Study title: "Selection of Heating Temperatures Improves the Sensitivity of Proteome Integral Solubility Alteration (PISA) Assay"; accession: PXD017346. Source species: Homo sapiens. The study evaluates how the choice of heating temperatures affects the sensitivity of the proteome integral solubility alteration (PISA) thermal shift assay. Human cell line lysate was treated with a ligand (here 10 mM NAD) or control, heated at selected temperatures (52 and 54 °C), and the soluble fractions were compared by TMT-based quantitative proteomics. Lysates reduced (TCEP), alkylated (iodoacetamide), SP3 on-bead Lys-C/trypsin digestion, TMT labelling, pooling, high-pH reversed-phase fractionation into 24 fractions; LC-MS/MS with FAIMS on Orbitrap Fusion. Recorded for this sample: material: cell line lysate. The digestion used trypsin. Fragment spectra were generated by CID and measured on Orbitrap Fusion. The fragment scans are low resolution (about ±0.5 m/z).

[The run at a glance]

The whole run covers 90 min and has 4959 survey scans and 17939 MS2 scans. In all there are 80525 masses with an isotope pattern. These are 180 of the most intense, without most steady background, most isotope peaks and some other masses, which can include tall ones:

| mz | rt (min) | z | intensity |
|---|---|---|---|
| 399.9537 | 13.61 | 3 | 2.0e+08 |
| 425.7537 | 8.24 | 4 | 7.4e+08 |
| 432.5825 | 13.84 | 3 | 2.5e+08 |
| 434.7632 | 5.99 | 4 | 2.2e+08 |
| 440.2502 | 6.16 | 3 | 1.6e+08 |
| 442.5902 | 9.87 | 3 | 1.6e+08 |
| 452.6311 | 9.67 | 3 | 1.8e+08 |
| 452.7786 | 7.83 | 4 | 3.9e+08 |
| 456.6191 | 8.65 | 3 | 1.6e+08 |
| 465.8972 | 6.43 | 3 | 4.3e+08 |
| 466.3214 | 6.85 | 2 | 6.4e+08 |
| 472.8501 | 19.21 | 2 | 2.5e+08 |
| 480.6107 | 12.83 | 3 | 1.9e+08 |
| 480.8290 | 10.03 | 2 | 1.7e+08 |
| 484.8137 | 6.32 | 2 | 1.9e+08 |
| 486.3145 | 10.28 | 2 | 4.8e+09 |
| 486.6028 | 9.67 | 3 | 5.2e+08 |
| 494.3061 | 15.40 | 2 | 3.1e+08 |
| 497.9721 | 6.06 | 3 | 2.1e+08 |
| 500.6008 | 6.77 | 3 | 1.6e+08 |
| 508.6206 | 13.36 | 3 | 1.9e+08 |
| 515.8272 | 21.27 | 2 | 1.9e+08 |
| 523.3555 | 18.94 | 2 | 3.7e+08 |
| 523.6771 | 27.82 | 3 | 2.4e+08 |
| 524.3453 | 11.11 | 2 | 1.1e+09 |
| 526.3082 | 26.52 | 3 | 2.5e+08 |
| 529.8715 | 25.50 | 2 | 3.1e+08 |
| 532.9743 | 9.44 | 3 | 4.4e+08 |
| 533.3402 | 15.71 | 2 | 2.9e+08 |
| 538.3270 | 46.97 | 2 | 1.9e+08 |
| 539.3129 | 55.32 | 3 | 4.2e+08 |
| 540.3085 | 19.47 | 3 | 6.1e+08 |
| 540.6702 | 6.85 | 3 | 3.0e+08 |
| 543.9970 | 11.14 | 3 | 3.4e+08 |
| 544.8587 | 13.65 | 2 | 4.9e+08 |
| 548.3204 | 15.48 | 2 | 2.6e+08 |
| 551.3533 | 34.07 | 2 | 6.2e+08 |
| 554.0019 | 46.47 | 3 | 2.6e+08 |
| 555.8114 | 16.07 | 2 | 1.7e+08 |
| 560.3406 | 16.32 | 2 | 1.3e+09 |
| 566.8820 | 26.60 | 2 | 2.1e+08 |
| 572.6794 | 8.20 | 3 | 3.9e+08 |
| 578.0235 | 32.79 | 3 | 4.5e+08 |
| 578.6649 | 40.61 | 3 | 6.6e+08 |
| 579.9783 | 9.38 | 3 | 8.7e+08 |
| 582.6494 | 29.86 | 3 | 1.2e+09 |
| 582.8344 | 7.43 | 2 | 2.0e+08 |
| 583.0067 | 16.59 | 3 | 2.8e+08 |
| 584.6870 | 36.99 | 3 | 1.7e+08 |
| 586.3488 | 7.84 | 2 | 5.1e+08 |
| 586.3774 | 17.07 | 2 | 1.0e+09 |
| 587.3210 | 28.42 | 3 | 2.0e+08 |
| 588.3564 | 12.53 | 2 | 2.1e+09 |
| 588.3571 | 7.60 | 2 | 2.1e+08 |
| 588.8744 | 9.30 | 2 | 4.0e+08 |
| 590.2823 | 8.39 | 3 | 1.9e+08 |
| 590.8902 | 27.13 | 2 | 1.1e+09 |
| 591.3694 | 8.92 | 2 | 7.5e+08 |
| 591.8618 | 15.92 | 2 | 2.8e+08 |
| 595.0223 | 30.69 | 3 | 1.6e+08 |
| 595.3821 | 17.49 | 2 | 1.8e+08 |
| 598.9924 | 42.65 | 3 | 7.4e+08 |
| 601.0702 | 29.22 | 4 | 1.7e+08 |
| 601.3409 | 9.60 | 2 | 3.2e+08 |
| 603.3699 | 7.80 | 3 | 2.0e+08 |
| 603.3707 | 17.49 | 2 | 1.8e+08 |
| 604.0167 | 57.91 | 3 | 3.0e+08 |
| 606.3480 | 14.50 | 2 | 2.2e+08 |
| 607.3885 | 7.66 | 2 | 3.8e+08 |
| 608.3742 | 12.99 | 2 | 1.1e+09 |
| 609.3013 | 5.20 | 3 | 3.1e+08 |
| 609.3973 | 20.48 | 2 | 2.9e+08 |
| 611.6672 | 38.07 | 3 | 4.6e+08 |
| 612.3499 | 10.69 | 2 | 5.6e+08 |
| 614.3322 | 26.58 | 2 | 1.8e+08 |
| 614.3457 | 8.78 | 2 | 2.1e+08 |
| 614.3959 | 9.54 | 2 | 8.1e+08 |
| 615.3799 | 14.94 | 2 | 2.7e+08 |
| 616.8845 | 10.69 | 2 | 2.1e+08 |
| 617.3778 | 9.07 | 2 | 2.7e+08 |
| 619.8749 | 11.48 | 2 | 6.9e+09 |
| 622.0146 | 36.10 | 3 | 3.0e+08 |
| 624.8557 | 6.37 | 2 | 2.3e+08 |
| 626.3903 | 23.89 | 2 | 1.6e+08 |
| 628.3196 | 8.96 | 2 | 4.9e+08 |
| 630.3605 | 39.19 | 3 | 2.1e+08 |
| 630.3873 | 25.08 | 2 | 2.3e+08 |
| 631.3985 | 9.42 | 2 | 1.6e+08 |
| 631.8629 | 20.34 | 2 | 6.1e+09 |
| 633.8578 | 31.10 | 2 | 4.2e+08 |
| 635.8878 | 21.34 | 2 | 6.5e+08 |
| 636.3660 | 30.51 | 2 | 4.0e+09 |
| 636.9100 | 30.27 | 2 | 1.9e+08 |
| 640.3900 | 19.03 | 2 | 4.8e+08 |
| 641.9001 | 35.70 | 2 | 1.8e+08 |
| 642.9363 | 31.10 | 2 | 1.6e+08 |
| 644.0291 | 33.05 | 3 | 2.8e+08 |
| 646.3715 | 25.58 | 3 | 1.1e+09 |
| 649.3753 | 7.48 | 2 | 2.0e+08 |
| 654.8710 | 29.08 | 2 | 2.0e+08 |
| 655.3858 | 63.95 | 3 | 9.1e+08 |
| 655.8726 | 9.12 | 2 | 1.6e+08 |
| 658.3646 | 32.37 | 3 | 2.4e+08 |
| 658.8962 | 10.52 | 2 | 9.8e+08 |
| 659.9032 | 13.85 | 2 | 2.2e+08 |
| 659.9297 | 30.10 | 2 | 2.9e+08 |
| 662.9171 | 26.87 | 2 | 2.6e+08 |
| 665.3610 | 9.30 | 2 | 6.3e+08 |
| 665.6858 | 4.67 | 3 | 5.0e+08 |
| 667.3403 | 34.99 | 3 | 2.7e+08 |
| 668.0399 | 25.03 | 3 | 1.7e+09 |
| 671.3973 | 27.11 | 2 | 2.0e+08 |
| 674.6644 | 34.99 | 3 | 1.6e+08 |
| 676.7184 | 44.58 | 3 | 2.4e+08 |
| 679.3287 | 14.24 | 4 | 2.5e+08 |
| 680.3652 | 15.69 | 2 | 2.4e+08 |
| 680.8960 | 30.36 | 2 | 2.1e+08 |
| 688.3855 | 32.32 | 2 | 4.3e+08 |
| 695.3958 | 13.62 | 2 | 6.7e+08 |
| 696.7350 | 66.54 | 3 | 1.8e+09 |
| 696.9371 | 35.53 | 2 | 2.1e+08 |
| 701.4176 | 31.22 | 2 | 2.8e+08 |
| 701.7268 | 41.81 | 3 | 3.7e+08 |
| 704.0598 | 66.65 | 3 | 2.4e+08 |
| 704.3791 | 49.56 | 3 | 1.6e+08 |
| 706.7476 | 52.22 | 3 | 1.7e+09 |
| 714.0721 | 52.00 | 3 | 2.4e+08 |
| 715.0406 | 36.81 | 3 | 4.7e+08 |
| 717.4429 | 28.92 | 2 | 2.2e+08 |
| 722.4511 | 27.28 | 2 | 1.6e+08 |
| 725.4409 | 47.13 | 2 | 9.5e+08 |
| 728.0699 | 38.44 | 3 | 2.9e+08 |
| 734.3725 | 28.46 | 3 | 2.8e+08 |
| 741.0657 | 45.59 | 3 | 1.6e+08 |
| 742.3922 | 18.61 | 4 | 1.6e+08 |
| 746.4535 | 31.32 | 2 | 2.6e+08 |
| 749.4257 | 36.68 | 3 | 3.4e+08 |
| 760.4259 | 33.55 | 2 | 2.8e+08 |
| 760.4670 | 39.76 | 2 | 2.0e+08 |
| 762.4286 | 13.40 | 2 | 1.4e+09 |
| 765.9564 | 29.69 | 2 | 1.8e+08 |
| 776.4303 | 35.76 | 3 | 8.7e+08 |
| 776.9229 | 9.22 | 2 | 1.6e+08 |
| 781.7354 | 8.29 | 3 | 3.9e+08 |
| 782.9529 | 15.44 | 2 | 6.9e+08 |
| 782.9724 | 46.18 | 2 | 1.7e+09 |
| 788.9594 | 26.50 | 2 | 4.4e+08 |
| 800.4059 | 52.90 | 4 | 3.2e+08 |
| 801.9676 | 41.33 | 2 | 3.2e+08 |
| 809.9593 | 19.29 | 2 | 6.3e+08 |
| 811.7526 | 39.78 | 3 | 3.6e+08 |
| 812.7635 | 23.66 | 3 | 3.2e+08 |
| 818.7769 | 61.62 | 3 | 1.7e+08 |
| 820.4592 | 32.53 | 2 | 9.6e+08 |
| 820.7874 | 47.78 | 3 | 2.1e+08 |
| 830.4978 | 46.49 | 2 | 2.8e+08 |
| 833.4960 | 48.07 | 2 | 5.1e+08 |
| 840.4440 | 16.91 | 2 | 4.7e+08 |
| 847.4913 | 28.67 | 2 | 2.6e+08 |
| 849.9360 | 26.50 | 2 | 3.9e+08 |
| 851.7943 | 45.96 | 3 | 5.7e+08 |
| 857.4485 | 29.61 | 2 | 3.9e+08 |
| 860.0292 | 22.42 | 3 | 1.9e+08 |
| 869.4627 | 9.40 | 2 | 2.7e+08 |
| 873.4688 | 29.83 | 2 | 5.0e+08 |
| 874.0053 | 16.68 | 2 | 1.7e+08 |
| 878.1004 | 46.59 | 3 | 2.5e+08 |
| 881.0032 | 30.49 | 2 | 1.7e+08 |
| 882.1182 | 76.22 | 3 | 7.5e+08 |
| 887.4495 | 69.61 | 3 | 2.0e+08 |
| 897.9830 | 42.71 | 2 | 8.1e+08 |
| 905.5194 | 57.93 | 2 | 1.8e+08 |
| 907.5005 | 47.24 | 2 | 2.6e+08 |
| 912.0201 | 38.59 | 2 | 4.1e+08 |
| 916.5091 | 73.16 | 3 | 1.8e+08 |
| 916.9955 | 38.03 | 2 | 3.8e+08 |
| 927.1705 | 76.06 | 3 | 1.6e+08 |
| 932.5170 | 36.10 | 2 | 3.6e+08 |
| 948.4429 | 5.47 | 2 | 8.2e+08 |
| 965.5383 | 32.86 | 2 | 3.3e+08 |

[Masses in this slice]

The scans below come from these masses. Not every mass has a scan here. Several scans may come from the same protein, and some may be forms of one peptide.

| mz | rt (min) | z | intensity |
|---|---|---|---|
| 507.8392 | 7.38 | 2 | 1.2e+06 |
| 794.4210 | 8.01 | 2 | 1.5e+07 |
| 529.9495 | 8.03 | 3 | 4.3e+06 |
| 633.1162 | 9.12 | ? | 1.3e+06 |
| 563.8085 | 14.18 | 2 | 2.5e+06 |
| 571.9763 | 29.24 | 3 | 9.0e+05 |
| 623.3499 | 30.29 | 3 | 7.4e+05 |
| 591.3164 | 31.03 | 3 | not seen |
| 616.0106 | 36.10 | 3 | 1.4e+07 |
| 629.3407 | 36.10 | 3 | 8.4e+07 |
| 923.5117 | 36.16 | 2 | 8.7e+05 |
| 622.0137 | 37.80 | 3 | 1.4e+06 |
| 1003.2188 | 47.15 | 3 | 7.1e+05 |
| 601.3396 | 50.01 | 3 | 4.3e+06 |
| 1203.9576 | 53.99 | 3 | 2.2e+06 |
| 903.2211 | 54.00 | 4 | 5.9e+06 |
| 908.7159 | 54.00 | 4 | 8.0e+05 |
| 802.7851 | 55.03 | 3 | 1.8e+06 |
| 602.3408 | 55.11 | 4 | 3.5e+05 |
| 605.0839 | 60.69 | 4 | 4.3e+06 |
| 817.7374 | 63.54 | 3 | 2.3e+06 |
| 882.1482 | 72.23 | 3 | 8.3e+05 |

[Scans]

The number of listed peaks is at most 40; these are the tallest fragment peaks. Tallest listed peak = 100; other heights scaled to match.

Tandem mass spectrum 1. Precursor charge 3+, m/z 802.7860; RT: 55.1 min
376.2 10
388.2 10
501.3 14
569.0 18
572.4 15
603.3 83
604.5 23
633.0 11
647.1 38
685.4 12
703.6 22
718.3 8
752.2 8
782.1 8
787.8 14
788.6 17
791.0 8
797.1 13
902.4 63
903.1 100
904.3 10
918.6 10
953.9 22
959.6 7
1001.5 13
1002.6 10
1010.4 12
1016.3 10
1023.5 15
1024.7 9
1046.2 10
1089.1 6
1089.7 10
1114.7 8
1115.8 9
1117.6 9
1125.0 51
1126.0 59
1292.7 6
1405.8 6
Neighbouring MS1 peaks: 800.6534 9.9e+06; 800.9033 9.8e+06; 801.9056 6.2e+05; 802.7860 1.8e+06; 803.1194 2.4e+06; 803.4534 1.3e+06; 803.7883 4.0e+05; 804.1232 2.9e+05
Best candidate: (+229.16)-SAIAIQGGLTELPWDGGLK(+229.16) plus a sodium ion in place of a proton (+21.982 Da), site not determined (90%)
Source protein: Glycerol-3-phosphate acyltransferase 3 (GPAT3, Q53EU6)
Explained peaks: y1 at 376.2; b2 at 388.2; b3 at 501.3; b4 at 572.4; y4 at 603.3; y4 13C at 604.5; b11++ at 647.1; b5 at 685.4; b12++ at 703.6; y5 at 718.3; b13++ at 752.2; prec-H2O+++ at 797.1; b15++ at 902.4; y16++ at 953.9; b17++ at 959.6; y7 at 1001.5; y7 13C at 1002.6; y17++ at 1010.4; b18++ at 1016.3; b9-NH3 at 1023.5; b9-NH3 13C at 1024.7; y8 at 1114.7; b11 at 1292.7; b12 at 1405.8

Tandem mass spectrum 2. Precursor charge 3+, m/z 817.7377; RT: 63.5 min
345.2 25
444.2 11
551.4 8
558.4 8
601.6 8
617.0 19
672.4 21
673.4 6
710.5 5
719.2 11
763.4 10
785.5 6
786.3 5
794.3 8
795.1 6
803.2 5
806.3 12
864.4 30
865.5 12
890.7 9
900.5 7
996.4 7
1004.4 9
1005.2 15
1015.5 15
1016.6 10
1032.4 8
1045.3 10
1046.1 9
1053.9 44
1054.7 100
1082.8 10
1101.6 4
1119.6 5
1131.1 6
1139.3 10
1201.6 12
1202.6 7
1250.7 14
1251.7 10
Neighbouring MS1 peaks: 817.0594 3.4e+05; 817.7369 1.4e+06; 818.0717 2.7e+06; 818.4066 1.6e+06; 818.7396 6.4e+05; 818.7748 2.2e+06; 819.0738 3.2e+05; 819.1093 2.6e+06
Best candidate: (+229.16)-AFWETPASMWDDINNVGLR (99%)
Source protein: Dehydrogenase/reductase SDR family member 1 (DHRS1, Q96LJ7)
Explained peaks: y3 at 345.2; y4 at 444.2; y5 at 558.4; y10++ at 601.6; b9-H2O++ at 617.0; y6 at 672.4; y6 13C at 673.4; b10++ at 719.2; b4 at 763.4; y7 at 785.5; y14++ at 794.3; b5 at 864.4; b5 13C at 865.5; b13++ at 890.7; y8 at 900.5; b15++ at 1004.4; y9 at 1015.5; y9 13C at 1016.6; b7 at 1032.4; b16-H2O++ at 1045.3; b16++ at 1053.9; b17++ at 1082.8; b8-H2O at 1101.6; b8 at 1119.6; b18++ at 1139.3; y10 at 1201.6; y10 13C at 1202.6; b9 at 1250.7; b9 13C at 1251.7

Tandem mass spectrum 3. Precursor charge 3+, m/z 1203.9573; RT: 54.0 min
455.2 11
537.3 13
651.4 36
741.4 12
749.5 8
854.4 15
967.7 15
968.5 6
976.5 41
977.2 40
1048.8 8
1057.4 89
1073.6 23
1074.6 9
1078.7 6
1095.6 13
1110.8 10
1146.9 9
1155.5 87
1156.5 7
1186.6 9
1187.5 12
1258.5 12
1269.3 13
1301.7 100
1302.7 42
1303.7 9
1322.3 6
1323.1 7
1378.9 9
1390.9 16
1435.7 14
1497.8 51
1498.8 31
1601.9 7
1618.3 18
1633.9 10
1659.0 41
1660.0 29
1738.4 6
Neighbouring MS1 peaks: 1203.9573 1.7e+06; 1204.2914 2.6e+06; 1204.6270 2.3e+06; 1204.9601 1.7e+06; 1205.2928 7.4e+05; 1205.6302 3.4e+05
Best candidate: (+229.16)-DRAEWADIDPVPQNDGPNPVVQIIYSDK(+229.16) (90%)
Source protein: Protein farnesyltransferase/geranylgeranyltransferase type-1 subunit alpha (FNTA, P49354)
Explained peaks: b7++ at 537.3; b9++ at 651.4; y4 at 741.4; b11++ at 749.5; y5 at 854.4; y6 or b15-H2O++ at 967.7; b15++ at 976.5; y17-NH3++ at 1048.8; y17++ at 1057.4; b7 at 1073.6; b7 13C at 1074.6; y7-NH3 at 1078.7; y7 at 1095.6; b18++ at 1110.8; y19++ at 1155.5; b8 at 1186.6; b21++ at 1258.5; y21++ at 1269.3; b9 at 1301.7; b9 13C at 1302.7; b22++ at 1322.3; b23++ at 1378.9; y10 at 1390.9; b24++ at 1435.7; b11 at 1497.8; b11 13C at 1498.8; y12 at 1601.9; y13 at 1659.0; y13 13C at 1660.0

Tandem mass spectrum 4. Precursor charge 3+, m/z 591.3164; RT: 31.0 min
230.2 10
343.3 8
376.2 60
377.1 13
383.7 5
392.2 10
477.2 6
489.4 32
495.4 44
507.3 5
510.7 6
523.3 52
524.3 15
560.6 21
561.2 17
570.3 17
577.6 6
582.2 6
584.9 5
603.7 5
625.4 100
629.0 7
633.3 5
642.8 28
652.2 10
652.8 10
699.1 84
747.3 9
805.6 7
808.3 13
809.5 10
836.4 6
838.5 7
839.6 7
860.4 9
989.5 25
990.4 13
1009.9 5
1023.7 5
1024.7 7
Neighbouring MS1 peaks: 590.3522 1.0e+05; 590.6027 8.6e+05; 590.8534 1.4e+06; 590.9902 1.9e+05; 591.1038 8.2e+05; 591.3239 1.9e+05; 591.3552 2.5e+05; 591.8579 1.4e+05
Best candidate: (+229.16)-EPQYLEMEFK(+229.16) (99%)
Source protein: Integrator complex subunit 1 (INTS1, Q8N201)
Explained peaks: y1 at 376.2; y1 13C at 377.1; y4++ at 392.2; b6++ at 495.4; y2 at 523.3; y2 13C at 524.3; b7++ at 560.6; b8++ at 625.4; b9++ at 699.1; b4 at 747.3; b5 at 860.4; b6 at 989.5; b6 13C at 990.4

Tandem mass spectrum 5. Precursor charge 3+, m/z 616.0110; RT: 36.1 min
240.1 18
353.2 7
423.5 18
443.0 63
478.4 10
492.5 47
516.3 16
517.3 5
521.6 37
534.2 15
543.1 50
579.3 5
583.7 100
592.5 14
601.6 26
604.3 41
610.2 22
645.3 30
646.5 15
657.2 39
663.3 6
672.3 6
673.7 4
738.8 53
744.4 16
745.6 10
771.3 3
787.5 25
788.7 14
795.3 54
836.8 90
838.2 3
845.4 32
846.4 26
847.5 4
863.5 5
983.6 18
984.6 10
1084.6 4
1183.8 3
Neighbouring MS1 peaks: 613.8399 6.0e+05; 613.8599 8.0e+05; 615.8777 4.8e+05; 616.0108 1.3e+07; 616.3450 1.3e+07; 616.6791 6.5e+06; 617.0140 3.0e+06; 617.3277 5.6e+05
Best candidate: (+229.16)-LTVEDPVTVEYIT(-18.01)R (85%) / something else (15%)
Source protein: Proteasome subunit alpha-type 8 (PSMA8, Q8TAA3) (or a close relative)
Explained peaks: y2-H2O at 240.1; y3-H2O at 353.2; y7-H2O++ or y7-NH3++ at 423.5; b6++ at 443.0; b7++ at 492.5; y4-H2O at 516.3; y4 at 534.2; b8++ or b3 at 543.1; b9++ at 592.5; prec-H2O+++ at 610.2; b10++ at 657.2; y5 at 663.3; b4 at 672.3; b11++ at 738.8; y6-H2O at 744.4; y6-H2O 13C at 745.6; b5 at 787.5; b12++ at 795.3; b13++ at 836.8; y7 at 863.5; b7 at 983.6; b7 13C at 984.6; b8 at 1084.6; b9 at 1183.8

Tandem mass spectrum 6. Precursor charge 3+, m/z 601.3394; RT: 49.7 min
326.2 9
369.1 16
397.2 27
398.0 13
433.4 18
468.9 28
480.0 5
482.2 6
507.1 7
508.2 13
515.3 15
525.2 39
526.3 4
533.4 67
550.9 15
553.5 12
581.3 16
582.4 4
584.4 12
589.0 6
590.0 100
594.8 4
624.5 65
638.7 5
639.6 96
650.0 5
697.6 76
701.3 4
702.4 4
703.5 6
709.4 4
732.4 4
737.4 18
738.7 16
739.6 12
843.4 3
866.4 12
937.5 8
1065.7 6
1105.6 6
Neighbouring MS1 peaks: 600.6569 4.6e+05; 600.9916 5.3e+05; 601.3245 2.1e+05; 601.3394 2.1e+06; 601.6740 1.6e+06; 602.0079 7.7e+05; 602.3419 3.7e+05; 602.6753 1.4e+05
Best candidate: (+229.16)-VLAALPAAELVQAC(+47.98)R (90%)
Source protein: F-box only protein 2 (FBXO2, Q9UK22)
Explained peaks: y2 at 326.2; y6++ at 369.1; y3 at 397.2; b7++ at 433.4; b8++ at 468.9; y4-NH3 at 508.2; y4 at 525.2; y4 13C at 526.3; b9++ at 533.4; y10++ at 553.5; b4 at 584.4; b10++ at 590.0; y5 at 624.5; b11++ at 639.6; b5 at 697.6; b12++ at 703.5; y6 at 737.4; y7 at 866.4; y8 at 937.5; b9 at 1065.7; y10 at 1105.6

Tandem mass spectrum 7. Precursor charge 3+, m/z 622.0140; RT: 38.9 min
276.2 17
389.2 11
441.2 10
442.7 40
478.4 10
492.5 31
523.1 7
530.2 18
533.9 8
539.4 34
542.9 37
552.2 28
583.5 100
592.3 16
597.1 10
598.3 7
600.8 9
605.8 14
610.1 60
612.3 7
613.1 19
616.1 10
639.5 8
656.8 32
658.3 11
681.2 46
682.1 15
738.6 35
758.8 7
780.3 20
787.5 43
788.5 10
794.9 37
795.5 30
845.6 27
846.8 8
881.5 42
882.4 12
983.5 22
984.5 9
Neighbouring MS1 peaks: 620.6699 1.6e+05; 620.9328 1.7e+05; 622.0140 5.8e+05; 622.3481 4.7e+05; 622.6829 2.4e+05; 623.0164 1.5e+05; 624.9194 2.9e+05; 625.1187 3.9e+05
Against scan 5, this peptide measures about 18.01 Da heavier. Shared peaks include that scan's b5, b7, b7++, b9++, b10++, b11++ and b12++. Shifted by that mass, divided by the ion's charge: scan 5's b13++ to 845.6, y4 to 552.2, y5 to 681.2, y7 to 881.5.
Best candidate: (+229.16)-LTVEDPVTVEYITR (99%)
Source protein: Proteasome subunit alpha-type 8 (PSMA8, Q8TAA3) (or a close relative)
Explained peaks: y2 at 276.2; y3 at 389.2; y7++ at 441.2; b7++ at 492.5; b8-H2O++ at 533.9; y9++ at 539.4; b8++ at 542.9; y4 at 552.2; b9-H2O++ at 583.5; b9++ at 592.3; y10++ at 597.1; prec-H2O+++ at 616.1; b10++ at 656.8; y5 at 681.2; y5 13C at 682.1; b11++ at 738.6; y6 at 780.3; b5 at 787.5; b5 13C at 788.5; b12++ at 794.9; b13++ at 845.6; y7 at 881.5; y7 13C at 882.4; b7 at 983.5; b7 13C at 984.5

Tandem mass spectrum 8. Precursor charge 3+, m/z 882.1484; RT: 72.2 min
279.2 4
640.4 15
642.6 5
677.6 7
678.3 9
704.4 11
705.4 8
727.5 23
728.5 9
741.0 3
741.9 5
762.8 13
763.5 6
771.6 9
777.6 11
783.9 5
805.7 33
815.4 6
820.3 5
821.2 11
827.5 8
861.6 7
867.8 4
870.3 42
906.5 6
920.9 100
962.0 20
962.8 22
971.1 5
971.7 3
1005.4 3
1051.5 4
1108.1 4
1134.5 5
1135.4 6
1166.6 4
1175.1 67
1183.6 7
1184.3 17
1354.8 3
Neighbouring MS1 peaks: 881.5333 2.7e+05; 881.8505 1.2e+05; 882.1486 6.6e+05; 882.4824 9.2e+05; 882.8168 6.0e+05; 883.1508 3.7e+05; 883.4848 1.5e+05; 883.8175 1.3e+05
Best candidate: (+229.16)-ELGLVDGQELAVADVTTPQTVLF (90%)
Source protein: NEDD8-activating enzyme E1 catalytic subunit (UBA3, Q8TBC4)
Explained peaks: y2 at 279.2; b11++ at 678.3; y6 at 704.4; b12++ at 727.5; b13++ at 762.8; y7 at 805.7; b14++ at 820.3; b15++ at 870.3; y8 at 906.5; b16++ at 920.9; b17-H2O++ at 962.0; b17++ at 971.1; y9 at 1005.4; b21-H2O++ at 1175.1; b21++ at 1183.6; b11 at 1354.8

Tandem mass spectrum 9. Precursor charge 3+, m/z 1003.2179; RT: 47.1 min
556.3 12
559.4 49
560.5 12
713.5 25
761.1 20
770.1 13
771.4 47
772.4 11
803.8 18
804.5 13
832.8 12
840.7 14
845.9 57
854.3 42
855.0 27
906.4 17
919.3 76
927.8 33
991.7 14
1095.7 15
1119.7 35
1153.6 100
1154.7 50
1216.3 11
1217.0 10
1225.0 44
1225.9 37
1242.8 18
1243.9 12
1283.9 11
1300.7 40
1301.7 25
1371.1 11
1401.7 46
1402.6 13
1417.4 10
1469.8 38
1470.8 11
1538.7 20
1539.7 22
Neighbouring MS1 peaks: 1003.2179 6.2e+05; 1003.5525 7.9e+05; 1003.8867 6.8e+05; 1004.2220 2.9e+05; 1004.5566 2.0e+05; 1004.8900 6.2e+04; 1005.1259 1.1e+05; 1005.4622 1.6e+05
Best candidate: (+229.16)-LVTAVSNNTIQVHTFPEGVPDGILTR (90%)
Source protein: WD repeat and HMG-box DNA-binding protein 1 (WDHD1, O75717)
Explained peaks: y5 at 559.4; y5 13C at 560.5; b5 at 713.5; y14-H2O++ at 761.1; y14++ at 770.1; y7 at 771.4; y7 13C at 772.4; b13++ at 803.8; b14++ at 854.3; b15++ or y9 at 927.8; y20-H2O++ at 1095.7; y11 at 1153.6; y11 13C at 1154.7; b21-H2O++ at 1216.3; b21++ at 1225.0; b10 at 1242.8; b10 13C at 1243.9; y24++ at 1283.9; y12 at 1300.7; y12 13C at 1301.7; y13 at 1401.7; y13 13C at 1402.6; b25++ at 1417.4; b12 at 1469.8; b12 13C at 1470.8; y14 at 1538.7; y14 13C at 1539.7

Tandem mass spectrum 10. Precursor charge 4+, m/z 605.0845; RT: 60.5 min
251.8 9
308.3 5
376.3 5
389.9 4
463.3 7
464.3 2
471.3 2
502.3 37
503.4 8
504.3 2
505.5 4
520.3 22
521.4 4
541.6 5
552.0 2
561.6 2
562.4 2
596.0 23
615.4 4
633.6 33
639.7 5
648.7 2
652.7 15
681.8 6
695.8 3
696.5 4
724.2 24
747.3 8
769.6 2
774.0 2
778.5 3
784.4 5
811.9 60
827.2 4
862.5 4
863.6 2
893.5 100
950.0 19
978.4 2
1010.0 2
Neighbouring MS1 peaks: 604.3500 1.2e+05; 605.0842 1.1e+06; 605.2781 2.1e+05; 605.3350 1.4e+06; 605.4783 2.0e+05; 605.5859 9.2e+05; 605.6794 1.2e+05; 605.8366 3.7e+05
Best candidate: (+229.16)-LQFEDFIDRVEYLGSK(+229.16) (99%)
Source protein: TIMELESS-interacting protein (TIPIN, Q9BVW5)
Explained peaks: y3-H2O++ at 251.8; y1 at 376.3; b2 at 471.3; y3-H2O at 502.3; y3-H2O 13C at 503.4; y3 at 520.3; y3 13C at 521.4; y4-H2O at 615.4; y4 at 633.6; y9++ at 648.7; b11++ at 811.9; b5 at 862.5; b5 13C at 863.6; b13++ at 950.0

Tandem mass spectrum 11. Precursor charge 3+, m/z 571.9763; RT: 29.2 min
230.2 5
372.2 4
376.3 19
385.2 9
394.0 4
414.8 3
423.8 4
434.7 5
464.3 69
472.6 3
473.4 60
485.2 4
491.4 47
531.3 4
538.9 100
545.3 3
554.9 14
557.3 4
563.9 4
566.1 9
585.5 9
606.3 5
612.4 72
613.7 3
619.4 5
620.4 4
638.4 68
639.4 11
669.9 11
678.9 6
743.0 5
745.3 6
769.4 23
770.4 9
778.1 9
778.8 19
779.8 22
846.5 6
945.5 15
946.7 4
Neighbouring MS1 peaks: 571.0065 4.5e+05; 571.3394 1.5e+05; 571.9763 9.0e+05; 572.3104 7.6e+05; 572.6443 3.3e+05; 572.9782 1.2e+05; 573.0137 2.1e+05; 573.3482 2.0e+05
Best candidate: (+229.16)-EESAVTVMFDK(+229.16) (99%)
Source protein: Methionine adenosyltransferase 2 subunit beta (MAT2B, Q9NZL9)
Explained peaks: y1 at 376.3; y4++ at 385.2; b6-H2O++ at 414.8; b6++ at 423.8; y5++ at 434.7; b7-H2O++ at 464.3; b7++ at 473.4; y2 at 491.4; b8++ at 538.9; b3-H2O at 557.3; prec-H2O+++ at 566.1; b9++ at 612.4; y3 at 638.4; y3 13C at 639.4; b5 at 745.3; y4 at 769.4; y4 13C at 770.4; b6 at 846.5; b7 at 945.5; b7 13C at 946.7

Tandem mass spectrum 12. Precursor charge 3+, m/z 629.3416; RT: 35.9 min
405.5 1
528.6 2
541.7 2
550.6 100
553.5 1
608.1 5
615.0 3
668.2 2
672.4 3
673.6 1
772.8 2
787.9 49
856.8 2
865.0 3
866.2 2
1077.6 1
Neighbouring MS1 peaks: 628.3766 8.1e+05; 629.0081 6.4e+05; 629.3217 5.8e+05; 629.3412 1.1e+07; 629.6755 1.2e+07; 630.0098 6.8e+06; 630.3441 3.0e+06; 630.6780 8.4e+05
Best candidate: (+229.16)-LTVEDPVTVEYITR with a sodium ion in place of a proton (+21.982 Da); the site is not settled (40%) / something else (60%)
Source protein: Proteasome subunit alpha-type 8 (PSMA8, Q8TAA3) (or a close relative), if the peptide is right
Explained peaks: y10++ at 608.1; b13++ at 856.8; y9 at 1077.6

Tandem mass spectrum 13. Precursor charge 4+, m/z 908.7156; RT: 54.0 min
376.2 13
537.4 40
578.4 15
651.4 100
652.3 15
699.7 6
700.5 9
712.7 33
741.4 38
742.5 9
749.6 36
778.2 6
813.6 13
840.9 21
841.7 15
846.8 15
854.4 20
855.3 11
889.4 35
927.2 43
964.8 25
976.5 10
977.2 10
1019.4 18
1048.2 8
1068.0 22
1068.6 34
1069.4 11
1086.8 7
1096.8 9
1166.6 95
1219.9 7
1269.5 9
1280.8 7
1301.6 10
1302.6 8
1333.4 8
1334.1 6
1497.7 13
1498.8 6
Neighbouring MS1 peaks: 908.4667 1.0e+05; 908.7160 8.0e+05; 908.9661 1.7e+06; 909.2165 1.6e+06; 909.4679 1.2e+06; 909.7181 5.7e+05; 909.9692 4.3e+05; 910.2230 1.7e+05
Best candidate: none found

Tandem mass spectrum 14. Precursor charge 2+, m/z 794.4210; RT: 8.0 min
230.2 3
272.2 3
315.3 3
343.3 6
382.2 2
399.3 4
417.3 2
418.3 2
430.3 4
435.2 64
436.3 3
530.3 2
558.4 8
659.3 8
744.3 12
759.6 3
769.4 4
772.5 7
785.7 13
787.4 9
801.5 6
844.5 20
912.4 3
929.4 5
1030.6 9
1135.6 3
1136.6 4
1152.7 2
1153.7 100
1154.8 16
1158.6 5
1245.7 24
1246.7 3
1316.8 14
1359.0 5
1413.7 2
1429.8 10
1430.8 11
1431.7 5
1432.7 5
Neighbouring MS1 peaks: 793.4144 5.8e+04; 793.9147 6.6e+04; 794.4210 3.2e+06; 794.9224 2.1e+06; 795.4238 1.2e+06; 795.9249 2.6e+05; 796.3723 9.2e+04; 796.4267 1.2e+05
Best candidate: (+229.16)-LSQTQGPPDYPR (99%)
Source protein: Large ribosomal subunit protein mL49 (MRPL49, Q13405)
Explained peaks: y2 at 272.2; a1 at 315.3; b1 at 343.3; y3-H2O at 417.3; b2 at 430.3; y3 at 435.2; y3 13C at 436.3; a3 at 530.3; b3 at 558.4; b4 at 659.3; y6 at 744.3; a5 at 759.6; b5-H2O at 769.4; prec-H2O++ at 785.7; b5 at 787.4; y7 at 801.5; b6 at 844.5; y8-NH3 at 912.4; y8 at 929.4; y9 at 1030.6; b9-H2O at 1135.6; b9-NH3 at 1136.6; b9 at 1153.7; b9 13C at 1154.8; y10 at 1158.6; y11 at 1245.7; y11 13C at 1246.7; b10 at 1316.8; b11 at 1413.7

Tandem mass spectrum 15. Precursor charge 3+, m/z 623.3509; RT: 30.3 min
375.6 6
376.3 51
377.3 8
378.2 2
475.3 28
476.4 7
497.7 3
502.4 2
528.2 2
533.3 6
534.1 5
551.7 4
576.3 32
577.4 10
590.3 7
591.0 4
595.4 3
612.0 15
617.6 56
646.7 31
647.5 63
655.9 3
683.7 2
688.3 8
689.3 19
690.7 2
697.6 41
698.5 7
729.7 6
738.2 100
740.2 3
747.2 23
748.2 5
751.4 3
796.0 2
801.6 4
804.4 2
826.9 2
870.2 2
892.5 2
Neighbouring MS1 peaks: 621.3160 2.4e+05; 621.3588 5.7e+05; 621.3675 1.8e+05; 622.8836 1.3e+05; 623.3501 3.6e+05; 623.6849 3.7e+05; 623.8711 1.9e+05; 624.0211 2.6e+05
Best candidate: (+229.16)-C(+57.02)ITFDQANLTVK(+229.16) (99%)
Source protein: Galectin-1 (LGALS1, P09382)
Explained peaks: y1 at 376.3; y1 13C at 377.3; y2 at 475.3; y2 13C at 476.4; b6++ at 497.7; b7++ at 533.3; y3 at 576.3; y3 13C at 577.4; b8++ at 590.3; prec-H2O+++ at 617.6; b9++ at 646.7; y4 at 689.3; b10++ at 697.6; b11++ at 747.2; b4 at 751.4

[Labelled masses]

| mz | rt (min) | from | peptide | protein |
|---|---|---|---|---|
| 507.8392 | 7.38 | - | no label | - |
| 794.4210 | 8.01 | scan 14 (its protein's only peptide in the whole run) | (+229.16)-LSQTQGPPDYPR | MRPL49 (rests on one peptide) |
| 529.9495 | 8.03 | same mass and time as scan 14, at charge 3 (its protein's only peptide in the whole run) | (+229.16)-LSQTQGPPDYPR | MRPL49 (rests on one peptide) |
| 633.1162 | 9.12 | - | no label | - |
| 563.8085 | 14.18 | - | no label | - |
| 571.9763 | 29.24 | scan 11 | (+229.16)-EESAVTVMFDK(+229.16) | MAT2B |
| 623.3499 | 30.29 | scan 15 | (+229.16)-C(+57.02)ITFDQANLTVK(+229.16) | LGALS1 |
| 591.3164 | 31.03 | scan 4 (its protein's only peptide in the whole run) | (+229.16)-EPQYLEMEFK(+229.16) | INTS1 (rests on one peptide) |
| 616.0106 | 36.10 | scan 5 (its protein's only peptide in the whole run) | (+229.16)-LTVEDPVTVEYIT(-18.01)R | PSMA8 (or a close relative) (rests on one peptide) |
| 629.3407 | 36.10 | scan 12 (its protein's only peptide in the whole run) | (+229.16)-LTVEDPVTVEYITR, carrying a sodium ion in place of a proton (+21.982 Da) at an undetermined site (only a guess) | PSMA8 (or a close relative), if the peptide is right (rests on one peptide) |
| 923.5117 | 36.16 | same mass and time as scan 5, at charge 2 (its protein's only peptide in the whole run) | (+229.16)-LTVEDPVTVEYIT(-18.01)R | PSMA8 (or a close relative) (rests on one peptide) |
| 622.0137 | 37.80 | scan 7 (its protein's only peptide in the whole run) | (+229.16)-LTVEDPVTVEYITR | PSMA8 (or a close relative) (rests on one peptide) |
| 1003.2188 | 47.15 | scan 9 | (+229.16)-LVTAVSNNTIQVHTFPEGVPDGILTR | WDHD1 |
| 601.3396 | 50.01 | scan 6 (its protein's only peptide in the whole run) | (+229.16)-VLAALPAAELVQAC(+47.98)R | FBXO2 (rests on one peptide) |
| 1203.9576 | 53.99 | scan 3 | (+229.16)-DRAEWADIDPVPQNDGPNPVVQIIYSDK(+229.16) | FNTA |
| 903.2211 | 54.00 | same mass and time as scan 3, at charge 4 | (+229.16)-DRAEWADIDPVPQNDGPNPVVQIIYSDK(+229.16) | FNTA |
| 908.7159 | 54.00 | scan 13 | no label | - |
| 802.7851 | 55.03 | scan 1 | (+229.16)-SAIAIQGGLTELPWDGGLK(+229.16) with a sodium ion in place of a proton (+21.982 Da) (unlocalised) | GPAT3 |
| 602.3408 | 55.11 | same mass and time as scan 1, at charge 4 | (+229.16)-SAIAIQGGLTELPWDGGLK(+229.16) with a sodium ion in place of a proton (+21.982 Da) (unlocalised) | GPAT3 |
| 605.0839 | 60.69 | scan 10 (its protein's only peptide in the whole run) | (+229.16)-LQFEDFIDRVEYLGSK(+229.16) | TIPIN (rests on one peptide) |
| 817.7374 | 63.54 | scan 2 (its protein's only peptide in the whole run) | (+229.16)-AFWETPASMWDDINNVGLR | DHRS1 (rests on one peptide) |
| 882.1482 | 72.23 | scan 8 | (+229.16)-ELGLVDGQELAVADVTTPQTVLF | UBA3 |